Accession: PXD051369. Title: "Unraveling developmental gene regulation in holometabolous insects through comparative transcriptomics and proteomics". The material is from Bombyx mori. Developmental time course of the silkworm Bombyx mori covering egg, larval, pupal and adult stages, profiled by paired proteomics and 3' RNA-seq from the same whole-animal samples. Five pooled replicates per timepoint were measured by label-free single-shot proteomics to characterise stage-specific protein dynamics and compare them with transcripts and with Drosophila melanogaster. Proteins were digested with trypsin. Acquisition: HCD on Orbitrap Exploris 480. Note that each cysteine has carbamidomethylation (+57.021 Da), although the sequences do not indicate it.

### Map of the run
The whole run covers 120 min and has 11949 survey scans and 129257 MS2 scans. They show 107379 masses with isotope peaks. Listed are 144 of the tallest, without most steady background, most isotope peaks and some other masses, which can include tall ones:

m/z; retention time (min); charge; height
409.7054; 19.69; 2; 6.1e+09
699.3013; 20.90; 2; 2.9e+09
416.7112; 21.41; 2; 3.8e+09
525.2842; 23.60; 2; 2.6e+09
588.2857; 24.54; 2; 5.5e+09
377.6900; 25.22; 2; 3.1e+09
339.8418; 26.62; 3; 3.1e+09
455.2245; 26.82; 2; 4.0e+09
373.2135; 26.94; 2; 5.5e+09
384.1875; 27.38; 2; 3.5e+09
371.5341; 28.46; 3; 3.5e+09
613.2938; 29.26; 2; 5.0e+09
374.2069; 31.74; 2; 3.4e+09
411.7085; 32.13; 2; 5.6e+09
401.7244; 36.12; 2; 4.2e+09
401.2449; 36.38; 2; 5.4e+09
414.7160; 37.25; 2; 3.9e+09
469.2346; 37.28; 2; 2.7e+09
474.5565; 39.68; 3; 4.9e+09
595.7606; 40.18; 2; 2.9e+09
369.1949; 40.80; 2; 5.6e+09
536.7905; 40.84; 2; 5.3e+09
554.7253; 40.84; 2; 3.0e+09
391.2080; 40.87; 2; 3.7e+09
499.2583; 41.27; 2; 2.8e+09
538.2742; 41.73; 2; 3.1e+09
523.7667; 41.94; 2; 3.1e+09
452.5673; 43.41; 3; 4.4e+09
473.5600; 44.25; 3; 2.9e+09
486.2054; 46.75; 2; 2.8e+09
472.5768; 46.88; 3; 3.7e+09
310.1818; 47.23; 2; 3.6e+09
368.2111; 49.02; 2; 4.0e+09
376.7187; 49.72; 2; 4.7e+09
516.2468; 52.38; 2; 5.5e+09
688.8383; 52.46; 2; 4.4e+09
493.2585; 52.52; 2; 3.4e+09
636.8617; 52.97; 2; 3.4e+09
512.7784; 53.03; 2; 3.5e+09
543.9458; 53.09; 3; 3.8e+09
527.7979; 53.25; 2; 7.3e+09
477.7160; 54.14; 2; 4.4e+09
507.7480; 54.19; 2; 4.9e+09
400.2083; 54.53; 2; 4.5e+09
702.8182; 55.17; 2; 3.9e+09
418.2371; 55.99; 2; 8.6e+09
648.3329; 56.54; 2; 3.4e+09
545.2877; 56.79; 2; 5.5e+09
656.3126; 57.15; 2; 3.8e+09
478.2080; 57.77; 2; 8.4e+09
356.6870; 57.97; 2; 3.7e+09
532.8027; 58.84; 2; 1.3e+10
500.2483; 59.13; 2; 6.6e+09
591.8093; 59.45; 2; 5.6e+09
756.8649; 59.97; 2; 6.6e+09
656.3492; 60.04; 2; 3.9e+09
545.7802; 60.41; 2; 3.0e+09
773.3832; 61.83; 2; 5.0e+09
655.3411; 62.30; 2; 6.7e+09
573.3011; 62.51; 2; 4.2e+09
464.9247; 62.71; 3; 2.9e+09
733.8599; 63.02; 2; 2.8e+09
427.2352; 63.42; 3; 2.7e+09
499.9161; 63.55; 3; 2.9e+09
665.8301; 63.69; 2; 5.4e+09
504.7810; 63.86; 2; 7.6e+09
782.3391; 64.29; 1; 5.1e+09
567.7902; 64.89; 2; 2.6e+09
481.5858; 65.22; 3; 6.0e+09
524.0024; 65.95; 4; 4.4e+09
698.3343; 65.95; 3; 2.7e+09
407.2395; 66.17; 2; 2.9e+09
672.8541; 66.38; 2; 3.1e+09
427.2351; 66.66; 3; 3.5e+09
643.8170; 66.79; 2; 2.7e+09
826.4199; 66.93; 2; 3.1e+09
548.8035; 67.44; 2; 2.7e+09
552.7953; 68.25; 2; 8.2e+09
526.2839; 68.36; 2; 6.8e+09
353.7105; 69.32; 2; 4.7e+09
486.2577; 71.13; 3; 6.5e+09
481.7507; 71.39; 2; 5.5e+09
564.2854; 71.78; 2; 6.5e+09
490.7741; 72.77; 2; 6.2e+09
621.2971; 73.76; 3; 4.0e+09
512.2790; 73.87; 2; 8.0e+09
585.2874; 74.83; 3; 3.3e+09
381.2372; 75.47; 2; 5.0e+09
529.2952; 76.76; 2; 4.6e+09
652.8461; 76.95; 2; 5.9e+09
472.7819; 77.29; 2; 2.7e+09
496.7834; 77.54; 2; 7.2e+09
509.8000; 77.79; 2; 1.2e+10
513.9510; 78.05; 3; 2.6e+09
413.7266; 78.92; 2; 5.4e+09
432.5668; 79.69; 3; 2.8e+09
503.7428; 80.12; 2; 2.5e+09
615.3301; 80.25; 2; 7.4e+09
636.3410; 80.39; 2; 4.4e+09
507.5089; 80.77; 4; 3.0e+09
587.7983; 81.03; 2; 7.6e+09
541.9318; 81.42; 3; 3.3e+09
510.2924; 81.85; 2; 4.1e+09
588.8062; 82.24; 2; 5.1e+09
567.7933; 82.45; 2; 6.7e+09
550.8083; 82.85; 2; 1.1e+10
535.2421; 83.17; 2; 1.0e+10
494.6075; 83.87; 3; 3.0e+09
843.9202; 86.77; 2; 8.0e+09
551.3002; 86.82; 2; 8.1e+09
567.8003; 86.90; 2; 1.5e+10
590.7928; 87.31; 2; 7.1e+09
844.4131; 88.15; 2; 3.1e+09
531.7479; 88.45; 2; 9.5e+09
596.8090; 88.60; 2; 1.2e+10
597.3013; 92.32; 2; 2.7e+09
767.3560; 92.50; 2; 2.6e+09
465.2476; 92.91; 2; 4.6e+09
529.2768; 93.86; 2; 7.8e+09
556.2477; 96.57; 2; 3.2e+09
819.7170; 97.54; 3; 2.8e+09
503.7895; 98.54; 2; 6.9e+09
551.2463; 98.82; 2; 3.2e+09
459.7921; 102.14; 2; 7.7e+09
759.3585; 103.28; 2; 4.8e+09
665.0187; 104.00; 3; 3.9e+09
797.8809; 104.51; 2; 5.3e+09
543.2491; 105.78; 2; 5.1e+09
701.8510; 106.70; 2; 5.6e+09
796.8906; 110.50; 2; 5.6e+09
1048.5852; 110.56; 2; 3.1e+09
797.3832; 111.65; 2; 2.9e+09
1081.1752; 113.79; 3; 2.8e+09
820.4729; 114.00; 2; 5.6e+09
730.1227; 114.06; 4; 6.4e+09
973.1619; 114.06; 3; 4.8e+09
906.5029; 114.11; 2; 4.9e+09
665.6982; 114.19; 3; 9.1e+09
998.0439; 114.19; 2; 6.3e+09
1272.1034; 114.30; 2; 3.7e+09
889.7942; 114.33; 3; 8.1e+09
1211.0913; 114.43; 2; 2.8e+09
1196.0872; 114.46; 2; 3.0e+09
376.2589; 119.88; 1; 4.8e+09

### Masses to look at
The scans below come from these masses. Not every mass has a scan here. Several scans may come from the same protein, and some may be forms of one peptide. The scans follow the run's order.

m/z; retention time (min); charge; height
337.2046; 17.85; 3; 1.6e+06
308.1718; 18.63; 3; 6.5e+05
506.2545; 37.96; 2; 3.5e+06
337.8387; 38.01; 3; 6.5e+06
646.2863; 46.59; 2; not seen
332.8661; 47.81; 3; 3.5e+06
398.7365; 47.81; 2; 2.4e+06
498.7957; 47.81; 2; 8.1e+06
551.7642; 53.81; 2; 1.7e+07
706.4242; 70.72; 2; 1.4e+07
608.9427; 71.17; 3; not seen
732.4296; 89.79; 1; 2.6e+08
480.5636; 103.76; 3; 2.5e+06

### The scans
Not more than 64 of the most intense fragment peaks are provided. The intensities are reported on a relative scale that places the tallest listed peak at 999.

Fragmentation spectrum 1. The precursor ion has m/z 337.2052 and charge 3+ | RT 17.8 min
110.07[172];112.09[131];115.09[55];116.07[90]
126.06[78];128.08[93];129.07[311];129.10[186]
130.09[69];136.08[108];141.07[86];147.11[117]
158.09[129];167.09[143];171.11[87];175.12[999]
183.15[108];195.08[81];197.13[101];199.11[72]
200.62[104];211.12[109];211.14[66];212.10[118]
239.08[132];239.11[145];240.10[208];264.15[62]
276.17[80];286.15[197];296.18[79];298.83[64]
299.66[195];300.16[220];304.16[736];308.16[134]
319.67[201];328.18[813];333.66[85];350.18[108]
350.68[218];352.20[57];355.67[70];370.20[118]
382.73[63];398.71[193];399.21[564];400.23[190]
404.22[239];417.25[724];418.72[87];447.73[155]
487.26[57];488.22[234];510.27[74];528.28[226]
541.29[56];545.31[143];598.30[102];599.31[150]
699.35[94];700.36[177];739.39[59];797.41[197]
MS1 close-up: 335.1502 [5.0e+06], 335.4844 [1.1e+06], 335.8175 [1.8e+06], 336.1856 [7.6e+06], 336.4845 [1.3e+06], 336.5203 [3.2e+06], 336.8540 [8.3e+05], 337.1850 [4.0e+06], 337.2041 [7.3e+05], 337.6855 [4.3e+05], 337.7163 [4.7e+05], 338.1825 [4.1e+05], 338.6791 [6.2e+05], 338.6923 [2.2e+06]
ID: RRPLSPGAR, high, 99%
From: Cytochrome c oxidase assembly protein COX15 homolog (A0A8R2HQF7)
Peak annotations:
- imm. R-NH3, 112.09
- y(1)-NH3, 158.09
- y(1), 175.12
- y(4)^2+, 200.62
- y(3)-NH3, 286.15
- b(2)-NH3, 296.18
- b(7)^2+, 382.73
- y(4), 400.23
- y(5), 487.26

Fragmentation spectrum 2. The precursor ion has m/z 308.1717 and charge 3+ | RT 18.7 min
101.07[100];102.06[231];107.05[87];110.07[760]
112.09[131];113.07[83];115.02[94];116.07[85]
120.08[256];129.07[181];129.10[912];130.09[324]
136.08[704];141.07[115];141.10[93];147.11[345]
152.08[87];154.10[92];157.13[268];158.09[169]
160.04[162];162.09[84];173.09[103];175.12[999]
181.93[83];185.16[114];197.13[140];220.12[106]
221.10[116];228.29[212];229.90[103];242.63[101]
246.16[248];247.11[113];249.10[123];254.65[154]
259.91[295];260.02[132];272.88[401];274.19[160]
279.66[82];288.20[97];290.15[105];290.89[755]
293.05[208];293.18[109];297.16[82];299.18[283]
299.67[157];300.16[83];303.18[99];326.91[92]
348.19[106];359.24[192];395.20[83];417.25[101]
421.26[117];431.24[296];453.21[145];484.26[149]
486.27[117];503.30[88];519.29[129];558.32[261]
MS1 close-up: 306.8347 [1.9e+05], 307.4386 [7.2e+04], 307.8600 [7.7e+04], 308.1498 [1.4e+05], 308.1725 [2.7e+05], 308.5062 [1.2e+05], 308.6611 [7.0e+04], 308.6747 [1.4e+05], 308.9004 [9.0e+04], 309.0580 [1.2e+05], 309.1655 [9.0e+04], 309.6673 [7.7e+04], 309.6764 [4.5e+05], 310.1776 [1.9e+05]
ID: VQHHFVR, fairly high, 90%
From: Protein kinase domain-containing protein (A0A8R1WP66)
Peak annotations:
- imm. Q, 101.07
- imm. H, 110.07
- imm. R-NH3, 112.09
- imm. F, 120.08
- y(1)-NH3, 158.09
- y(1), 175.12
- y(2), 274.19
- y(4)^2+, 279.66
- y(5)^2+, 348.19
- y(3), 421.26
- y(4), 558.32

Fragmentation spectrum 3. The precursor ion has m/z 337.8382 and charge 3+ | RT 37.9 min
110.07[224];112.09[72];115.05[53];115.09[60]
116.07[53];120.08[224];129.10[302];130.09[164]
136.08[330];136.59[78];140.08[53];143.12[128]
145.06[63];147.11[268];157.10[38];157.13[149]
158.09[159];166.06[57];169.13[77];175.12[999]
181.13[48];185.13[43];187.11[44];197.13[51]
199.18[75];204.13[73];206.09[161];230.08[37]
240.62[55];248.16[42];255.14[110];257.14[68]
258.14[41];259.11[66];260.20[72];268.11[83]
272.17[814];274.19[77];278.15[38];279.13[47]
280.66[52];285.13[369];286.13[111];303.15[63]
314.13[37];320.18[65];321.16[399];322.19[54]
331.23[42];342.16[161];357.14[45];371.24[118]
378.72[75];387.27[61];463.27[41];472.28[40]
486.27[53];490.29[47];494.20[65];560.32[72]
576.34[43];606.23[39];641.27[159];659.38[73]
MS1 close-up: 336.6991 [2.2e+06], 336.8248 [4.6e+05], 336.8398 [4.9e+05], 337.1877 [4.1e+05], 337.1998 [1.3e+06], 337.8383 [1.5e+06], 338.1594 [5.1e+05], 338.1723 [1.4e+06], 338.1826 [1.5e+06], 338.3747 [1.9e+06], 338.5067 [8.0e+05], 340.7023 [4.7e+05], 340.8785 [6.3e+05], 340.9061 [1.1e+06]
ID: FHGPSDVPR, high, 99%
From: Cytochrome c oxidase assembly protein COX15 homolog (A0A8R2HQF7)
Peak annotations:
- imm. H, 110.07
- imm. R-NH3, 112.09
- imm. F, 120.08
- y(2)^2+, 136.59
- y(1)-NH3, 158.09
- internal VP-CO, 169.13
- y(1), 175.12
- internal VP, 197.13
- y(2)-NH3, 255.14
- a(2), 257.14
- y(2), 272.17
- y(5)-H2O^2+, 278.15
- b(2), 285.13
- b(3), 342.16
- internal GPSD, 357.14
- y(3), 371.24
- y(4), 486.27
- b(6), 641.27

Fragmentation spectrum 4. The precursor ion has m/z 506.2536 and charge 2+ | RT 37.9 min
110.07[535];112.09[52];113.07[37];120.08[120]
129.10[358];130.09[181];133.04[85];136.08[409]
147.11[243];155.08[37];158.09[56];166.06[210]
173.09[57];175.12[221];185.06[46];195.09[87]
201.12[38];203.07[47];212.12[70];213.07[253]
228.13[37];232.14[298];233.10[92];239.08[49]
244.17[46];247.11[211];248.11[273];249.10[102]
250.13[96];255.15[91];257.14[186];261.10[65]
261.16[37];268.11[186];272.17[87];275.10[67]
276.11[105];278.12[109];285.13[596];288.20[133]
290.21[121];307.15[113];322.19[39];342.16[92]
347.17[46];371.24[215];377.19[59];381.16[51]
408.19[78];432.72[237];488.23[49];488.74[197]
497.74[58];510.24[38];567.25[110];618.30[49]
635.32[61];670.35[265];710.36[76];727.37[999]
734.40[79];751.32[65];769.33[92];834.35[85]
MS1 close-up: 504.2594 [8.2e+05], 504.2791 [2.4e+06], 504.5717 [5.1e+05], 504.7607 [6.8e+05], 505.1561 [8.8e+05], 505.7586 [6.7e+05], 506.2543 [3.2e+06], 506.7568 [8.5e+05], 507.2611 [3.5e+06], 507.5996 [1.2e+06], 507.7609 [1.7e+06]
Same neutral mass as scan 3, in a different charge state and at about the same time. Recurring here: that scan's b(2), b(3), y(1), y(2) and y(3).
ID: FHGPSDVPR, high, 99%
From: Cytochrome c oxidase assembly protein COX15 homolog (A0A8R2HQF7)
Peak annotations:
- imm. H, 110.07
- imm. R-NH3, 112.09
- imm. F, 120.08
- internal GP, 155.08
- y(1)-NH3, 158.09
- y(1), 175.12
- internal SD-H2O, 185.06
- internal HG, 195.09
- internal SD, 203.07
- y(2)-NH3, 255.15
- a(2), 257.14
- y(2), 272.17
- b(2), 285.13
- b(3), 342.16
- y(3), 371.24
- y(8)^2+, 432.72
- parent-NH3^2+, 497.74
- y(6), 670.35
- y(7), 727.37

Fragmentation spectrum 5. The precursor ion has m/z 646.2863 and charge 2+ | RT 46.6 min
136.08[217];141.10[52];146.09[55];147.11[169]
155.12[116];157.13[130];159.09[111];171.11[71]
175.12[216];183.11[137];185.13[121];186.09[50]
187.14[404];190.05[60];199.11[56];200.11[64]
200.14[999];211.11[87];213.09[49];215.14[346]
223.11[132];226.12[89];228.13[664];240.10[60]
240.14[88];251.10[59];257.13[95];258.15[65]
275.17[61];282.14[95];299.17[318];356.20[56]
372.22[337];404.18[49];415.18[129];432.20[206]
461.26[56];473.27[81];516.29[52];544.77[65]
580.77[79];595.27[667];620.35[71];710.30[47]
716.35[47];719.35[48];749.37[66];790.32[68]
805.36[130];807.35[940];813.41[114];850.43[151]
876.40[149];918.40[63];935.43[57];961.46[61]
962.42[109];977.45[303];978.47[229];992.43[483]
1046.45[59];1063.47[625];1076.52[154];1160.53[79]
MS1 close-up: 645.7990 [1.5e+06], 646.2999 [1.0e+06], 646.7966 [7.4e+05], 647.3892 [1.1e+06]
ID: MPTNEEEWQK, fairly high, 90%
From: Cytochrome c oxidase assembly protein COX15 homolog (A0A8R2HQF7)
Peak annotations:
- y(1), 147.11
- imm. W, 159.09
- y(2)-NH3, 258.15
- y(2), 275.17
- y(3), 461.26
- y(9)^2+, 580.77
- y(5), 719.35
- y(7), 962.42
- y(8)-NH3, 1046.45
- y(8), 1063.47
- y(9), 1160.53
Another precursor seems to contribute: NLAGQPDYPCR (2+), giving y(1) 175.12, b(2) 228.13, b(3) 299.17, b(4) 356.20, y(3) 432.20, y(4) 595.27, y(5) 710.30, y(6) 807.35, y(8) 992.43

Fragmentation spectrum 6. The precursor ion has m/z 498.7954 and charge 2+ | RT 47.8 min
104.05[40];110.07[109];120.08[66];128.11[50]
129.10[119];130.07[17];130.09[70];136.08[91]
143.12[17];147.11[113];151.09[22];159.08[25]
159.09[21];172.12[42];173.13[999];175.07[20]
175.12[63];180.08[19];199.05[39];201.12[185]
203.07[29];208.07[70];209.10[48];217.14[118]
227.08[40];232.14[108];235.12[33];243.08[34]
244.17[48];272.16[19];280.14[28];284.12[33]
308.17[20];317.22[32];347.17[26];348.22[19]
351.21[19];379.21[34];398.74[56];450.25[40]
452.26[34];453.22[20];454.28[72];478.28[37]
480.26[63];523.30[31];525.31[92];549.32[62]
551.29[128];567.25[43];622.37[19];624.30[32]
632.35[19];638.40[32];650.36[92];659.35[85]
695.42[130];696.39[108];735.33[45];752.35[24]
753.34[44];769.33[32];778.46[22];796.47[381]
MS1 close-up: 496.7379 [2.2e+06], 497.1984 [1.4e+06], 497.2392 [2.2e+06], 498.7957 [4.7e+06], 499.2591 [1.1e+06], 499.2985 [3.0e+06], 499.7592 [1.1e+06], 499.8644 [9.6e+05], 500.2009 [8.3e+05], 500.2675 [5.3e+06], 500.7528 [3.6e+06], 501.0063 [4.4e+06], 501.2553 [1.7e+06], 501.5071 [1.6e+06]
ID: SITGLAHAVK, high, 99%
From: Cytochrome c oxidase assembly protein COX15 homolog (A0A8R2HQF7)
Peak annotations:
- imm. H, 110.07
- y(1)-H2O, 129.10
- y(1)-NH3, 130.09
- y(1), 147.11
- internal TG, 159.08
- a(2), 173.13
- b(2), 201.12
- internal AH, 209.10
- internal ITG, 272.16
- internal AHA, 280.14
- internal HAV, 308.17
- y(3), 317.22
- y(7)^2+, 348.22
- internal GLAH, 379.21
- y(8)^2+, 398.74
- y(4), 454.28
- y(5), 525.31
- y(6), 638.40
- y(7), 695.42
- y(8)-H2O, 778.46
- y(8), 796.47

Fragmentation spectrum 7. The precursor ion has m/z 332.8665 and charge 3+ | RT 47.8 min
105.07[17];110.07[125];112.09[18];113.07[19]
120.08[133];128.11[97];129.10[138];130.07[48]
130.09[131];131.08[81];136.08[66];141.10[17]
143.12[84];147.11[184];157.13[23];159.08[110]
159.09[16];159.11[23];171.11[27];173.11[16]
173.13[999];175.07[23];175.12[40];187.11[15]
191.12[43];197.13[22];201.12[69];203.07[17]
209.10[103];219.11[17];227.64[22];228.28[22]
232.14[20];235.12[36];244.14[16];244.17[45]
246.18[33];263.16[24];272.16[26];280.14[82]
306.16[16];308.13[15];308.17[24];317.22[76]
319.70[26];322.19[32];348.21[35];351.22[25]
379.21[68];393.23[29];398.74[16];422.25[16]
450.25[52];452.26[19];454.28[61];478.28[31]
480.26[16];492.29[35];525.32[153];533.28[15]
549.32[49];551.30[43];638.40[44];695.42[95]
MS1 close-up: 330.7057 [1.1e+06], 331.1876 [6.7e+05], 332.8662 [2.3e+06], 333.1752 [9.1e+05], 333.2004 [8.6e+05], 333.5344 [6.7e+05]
The same neutral mass as scan 6, at another charge and at about the same time. Recurring here: that scan's y(1), y(3), y(4), y(5), y(6), y(7), y(7)^2+ and y(8)^2+.
ID: SITGLAHAVK, high, 99%
From: Cytochrome c oxidase assembly protein COX15 homolog (A0A8R2HQF7)
Peak annotations:
- imm. H, 110.07
- y(1)-H2O, 129.10
- y(1)-NH3, 130.09
- internal TG-CO, 131.08
- internal GL-CO, 143.12
- y(1), 147.11
- internal TG, 159.08
- y(3)^2+, 159.11
- internal GL, 171.11
- a(2), 173.13
- b(2), 201.12
- internal AH, 209.10
- y(4)^2+, 227.64
- y(2), 246.18
- y(5)^2+, 263.16
- internal AHA, 280.14
- internal HAV, 308.17
- y(3), 317.22
- y(6)^2+, 319.70
- internal LAH, 322.19
- y(7)^2+, 348.21
- internal GLAH, 379.21
- internal LAHA, 393.23
- y(8)^2+, 398.74
- y(4), 454.28
- y(5), 525.32
- y(6), 638.40
- y(7), 695.42

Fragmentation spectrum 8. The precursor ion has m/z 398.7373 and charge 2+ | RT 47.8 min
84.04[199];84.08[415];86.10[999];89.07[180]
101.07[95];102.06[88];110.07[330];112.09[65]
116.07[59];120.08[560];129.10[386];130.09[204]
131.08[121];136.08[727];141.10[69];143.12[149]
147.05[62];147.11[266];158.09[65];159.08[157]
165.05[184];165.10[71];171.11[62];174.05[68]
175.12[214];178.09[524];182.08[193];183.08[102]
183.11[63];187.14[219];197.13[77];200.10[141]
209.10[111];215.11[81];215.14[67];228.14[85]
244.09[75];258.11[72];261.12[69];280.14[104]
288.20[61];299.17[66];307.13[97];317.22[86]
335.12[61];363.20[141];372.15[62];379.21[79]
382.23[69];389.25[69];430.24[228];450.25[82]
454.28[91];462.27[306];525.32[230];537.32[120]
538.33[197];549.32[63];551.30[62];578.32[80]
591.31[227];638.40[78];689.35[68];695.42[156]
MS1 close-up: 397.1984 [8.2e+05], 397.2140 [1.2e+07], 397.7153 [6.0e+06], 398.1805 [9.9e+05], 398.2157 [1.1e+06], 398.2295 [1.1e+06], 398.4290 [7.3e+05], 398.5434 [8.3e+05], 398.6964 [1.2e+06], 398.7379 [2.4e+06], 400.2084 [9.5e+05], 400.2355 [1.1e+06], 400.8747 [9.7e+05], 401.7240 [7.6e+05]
Against scan 6, this peptide measures about 200.12 Da lighter. The two peak together, so the shorter may have broken off the longer in the ion source. The peaks in common include that scan's y(1), y(3), y(4), y(5), y(6) and y(7).
ID: TGLAHAVK, high, 99%
From: Cytochrome c oxidase assembly protein COX15 homolog (A0A8R2HQF7)
Peak annotations:
- imm. K-NH3, 84.08
- imm. L/I, 86.10
- imm. H, 110.07
- y(1)-H2O, 129.10
- y(1)-NH3, 130.09
- a(2), 131.08
- y(1), 147.11
- b(2), 159.08
- internal AHA, 280.14
- y(3), 317.22
- internal GLAH, 379.21
- y(4), 454.28
- y(5), 525.32
- b(6), 551.30
- y(6), 638.40
- y(7), 695.42

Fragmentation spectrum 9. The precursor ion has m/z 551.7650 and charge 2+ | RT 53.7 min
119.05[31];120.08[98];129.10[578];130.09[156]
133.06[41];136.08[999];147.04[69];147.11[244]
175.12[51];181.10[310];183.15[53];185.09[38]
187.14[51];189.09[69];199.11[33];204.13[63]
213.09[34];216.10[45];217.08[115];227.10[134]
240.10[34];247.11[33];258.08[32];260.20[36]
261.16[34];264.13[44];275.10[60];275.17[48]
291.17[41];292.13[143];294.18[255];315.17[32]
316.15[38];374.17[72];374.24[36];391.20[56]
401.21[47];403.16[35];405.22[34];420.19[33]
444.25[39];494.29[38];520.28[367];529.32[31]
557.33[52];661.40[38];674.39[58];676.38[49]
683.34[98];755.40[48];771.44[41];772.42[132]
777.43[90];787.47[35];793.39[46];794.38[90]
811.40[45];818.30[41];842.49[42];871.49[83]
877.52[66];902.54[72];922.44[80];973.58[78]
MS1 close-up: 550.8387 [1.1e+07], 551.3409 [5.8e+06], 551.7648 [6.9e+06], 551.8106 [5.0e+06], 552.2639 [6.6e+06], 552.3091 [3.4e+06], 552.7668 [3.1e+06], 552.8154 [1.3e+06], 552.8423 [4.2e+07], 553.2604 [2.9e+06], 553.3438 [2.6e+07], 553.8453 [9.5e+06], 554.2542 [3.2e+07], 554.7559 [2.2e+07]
ID: YQQYPEFK, high, 99%
From: Cytochrome c oxidase assembly protein COX15 homolog (A0A8R2HQF7)
Peak annotations:
- imm. F, 120.08
- y(1)-H2O, 129.10
- y(1)-NH3, 130.09
- imm. Y, 136.08
- y(1), 147.11
- internal PE-CO, 199.11
- internal PE, 227.10
- a(2), 264.13
- b(2)-NH3, 275.10
- b(2), 292.13
- y(2), 294.18
- internal PEF, 374.17
- b(3)-NH3, 403.16
- y(3)-H2O, 405.22
- b(3), 420.19
- y(4), 520.28
- y(5), 683.34
- y(6)-H2O, 793.39
- y(6)-NH3, 794.38
- y(6), 811.40
- y(7)-NH3, 922.44

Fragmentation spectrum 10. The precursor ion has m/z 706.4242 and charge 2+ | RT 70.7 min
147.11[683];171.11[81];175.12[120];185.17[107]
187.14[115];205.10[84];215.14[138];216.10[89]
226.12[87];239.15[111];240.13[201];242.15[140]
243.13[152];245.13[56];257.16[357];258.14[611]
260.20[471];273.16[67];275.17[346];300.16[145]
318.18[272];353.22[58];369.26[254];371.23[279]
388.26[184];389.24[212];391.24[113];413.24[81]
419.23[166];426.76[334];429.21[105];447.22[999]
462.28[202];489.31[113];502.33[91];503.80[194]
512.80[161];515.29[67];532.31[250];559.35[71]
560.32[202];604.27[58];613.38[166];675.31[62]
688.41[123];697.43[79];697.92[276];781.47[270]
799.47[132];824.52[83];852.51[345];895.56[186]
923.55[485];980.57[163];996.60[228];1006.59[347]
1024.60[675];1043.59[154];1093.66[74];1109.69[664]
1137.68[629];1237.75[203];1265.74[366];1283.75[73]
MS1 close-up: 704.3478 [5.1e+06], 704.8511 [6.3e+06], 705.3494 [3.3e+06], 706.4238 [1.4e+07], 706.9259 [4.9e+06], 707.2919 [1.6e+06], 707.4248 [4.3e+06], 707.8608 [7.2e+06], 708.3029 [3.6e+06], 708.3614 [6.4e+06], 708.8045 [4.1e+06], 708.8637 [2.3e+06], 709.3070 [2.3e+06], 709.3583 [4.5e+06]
ID: VLRPFPAAATLQK, high, 99%
From: Cytochrome c oxidase assembly protein COX15 homolog (A0A8R2HQF7)
Peak annotations:
- y(1), 147.11
- a(2), 185.17
- internal TL-CO, 187.14
- internal TL, 215.14
- internal PAA, 240.13
- internal LQ, 242.15
- internal PF, 245.13
- y(2)-H2O, 257.16
- y(2)-NH3, 258.14
- y(2), 275.17
- b(3), 369.26
- y(3)-NH3, 371.23
- y(3), 388.26
- b(7)^2+, 391.24
- b(8)^2+, 426.76
- b(9)^2+, 462.28
- y(4), 489.31
- b(10)-H2O^2+, 503.80
- b(10)^2+, 512.80
- b(5), 613.38
- parent-NH3^2+, 697.92
- b(7), 781.47
- y(8), 799.47
- a(8), 824.52
- b(8), 852.51
- a(9), 895.56
- b(9), 923.55
- a(10), 996.60
- b(10)-H2O, 1006.59
- b(10), 1024.60
- y(10), 1043.59
- a(11), 1109.69
- b(11), 1137.68
- a(12), 1237.75
- b(12), 1265.74

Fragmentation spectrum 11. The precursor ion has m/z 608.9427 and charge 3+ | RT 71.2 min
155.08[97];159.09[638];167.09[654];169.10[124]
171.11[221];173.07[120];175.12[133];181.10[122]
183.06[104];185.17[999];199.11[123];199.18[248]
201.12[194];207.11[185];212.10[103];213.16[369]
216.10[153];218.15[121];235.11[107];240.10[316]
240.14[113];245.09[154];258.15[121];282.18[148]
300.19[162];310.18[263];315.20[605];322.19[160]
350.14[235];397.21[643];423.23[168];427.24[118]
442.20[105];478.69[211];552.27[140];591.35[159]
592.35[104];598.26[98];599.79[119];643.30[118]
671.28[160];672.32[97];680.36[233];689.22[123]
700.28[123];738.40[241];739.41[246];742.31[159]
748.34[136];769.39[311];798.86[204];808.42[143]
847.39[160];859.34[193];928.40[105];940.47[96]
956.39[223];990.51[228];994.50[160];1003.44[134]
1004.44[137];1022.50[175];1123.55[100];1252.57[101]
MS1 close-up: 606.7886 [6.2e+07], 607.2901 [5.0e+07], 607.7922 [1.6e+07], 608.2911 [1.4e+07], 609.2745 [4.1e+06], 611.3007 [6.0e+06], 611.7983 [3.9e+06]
Against scan 5, this peptide measures about 533.25 Da heavier. Shifted by that mass, divided by the ion's charge: scan 5's y(1) to 680.36 (y(5) here), y(2) to 808.42 (y(6) here), y(3) to 994.50 (y(7) here), y(5) to 1252.57 (y(9) here), y(9)^2+ to 847.39 (y(13)^2+ here).
ID: MPTNEEEWQKEFEK, high, 99%
From: Cytochrome c oxidase assembly protein COX15 homolog (A0A8R2HQF7)
Peak annotations:
- imm. W, 159.09
- y(2)-H2O, 258.15
- y(3), 423.23
- y(4), 552.27
- y(5), 680.36
- y(11)^2+, 748.34
- y(12)^2+, 798.86
- y(6), 808.42
- y(13)^2+, 847.39
- y(7), 994.50
- y(8), 1123.55
- y(9), 1252.57

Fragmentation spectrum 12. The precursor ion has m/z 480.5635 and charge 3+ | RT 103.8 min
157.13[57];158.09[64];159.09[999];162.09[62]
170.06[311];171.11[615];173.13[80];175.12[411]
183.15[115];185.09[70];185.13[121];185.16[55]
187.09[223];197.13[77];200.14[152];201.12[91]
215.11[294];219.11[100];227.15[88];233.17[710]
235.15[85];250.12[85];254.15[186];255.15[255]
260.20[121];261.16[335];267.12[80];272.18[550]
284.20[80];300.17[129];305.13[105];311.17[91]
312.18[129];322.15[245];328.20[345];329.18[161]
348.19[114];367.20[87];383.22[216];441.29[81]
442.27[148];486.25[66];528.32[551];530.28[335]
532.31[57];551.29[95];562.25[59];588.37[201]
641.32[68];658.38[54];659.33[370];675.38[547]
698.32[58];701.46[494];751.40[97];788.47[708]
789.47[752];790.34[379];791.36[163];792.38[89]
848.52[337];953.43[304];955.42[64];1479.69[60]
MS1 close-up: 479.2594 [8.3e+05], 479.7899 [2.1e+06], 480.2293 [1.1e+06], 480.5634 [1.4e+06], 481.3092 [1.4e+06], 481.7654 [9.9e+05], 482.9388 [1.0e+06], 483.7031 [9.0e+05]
ID: WIWYMEFAHR selected as M+1, high, 99%
From: Cytochrome c oxidase assembly protein COX15 homolog (A0A8R2HQF7)
Peak annotations:
- y(1)-NH3, 158.09
- imm. W, 159.09
- y(1), 175.12
- a(2), 272.18
- b(2), 300.17
- y(2), 312.18
- y(3), 383.22
- b(3), 486.25
- y(4), 530.28
- y(5)-H2O, 641.32
- y(5), 659.33
- y(7), 953.43

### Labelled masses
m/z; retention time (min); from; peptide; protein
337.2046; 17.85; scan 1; RRPLSPGAR; Cytochrome c oxidase assembly protein COX15 homolog (A0A8R2HQF7)
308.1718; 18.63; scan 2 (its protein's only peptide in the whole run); VQHHFVR; Protein kinase domain-containing protein (A0A8R1WP66) (rests on one peptide)
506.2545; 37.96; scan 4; FHGPSDVPR; Cytochrome c oxidase assembly protein COX15 homolog (A0A8R2HQF7)
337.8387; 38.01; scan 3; FHGPSDVPR; Cytochrome c oxidase assembly protein COX15 homolog (A0A8R2HQF7)
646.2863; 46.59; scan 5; MPTNEEEWQK; Cytochrome c oxidase assembly protein COX15 homolog (A0A8R2HQF7)
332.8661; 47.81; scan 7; SITGLAHAVK; Cytochrome c oxidase assembly protein COX15 homolog (A0A8R2HQF7)
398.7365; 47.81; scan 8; TGLAHAVK; Cytochrome c oxidase assembly protein COX15 homolog (A0A8R2HQF7)
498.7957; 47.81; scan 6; SITGLAHAVK; Cytochrome c oxidase assembly protein COX15 homolog (A0A8R2HQF7)
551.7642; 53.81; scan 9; YQQYPEFK; Cytochrome c oxidase assembly protein COX15 homolog (A0A8R2HQF7)
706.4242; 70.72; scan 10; VLRPFPAAATLQK; Cytochrome c oxidase assembly protein COX15 homolog (A0A8R2HQF7)
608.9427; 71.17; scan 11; MPTNEEEWQKEFEK; Cytochrome c oxidase assembly protein COX15 homolog (A0A8R2HQF7)
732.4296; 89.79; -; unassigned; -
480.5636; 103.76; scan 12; WIWYMEFAHR selected as M+1; Cytochrome c oxidase assembly protein COX15 homolog (A0A8R2HQF7)

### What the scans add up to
- Scans 1, 3, 4, 5, 6, 7, 8, 9, 10, 11 and 12: 9 peptides of Cytochrome c oxidase assembly protein COX15 homolog (A0A8R2HQF7). These scans cover residues 152-173, 186-195, 252-260, 287-299, 305-314 and 392-400 of its 459 residues.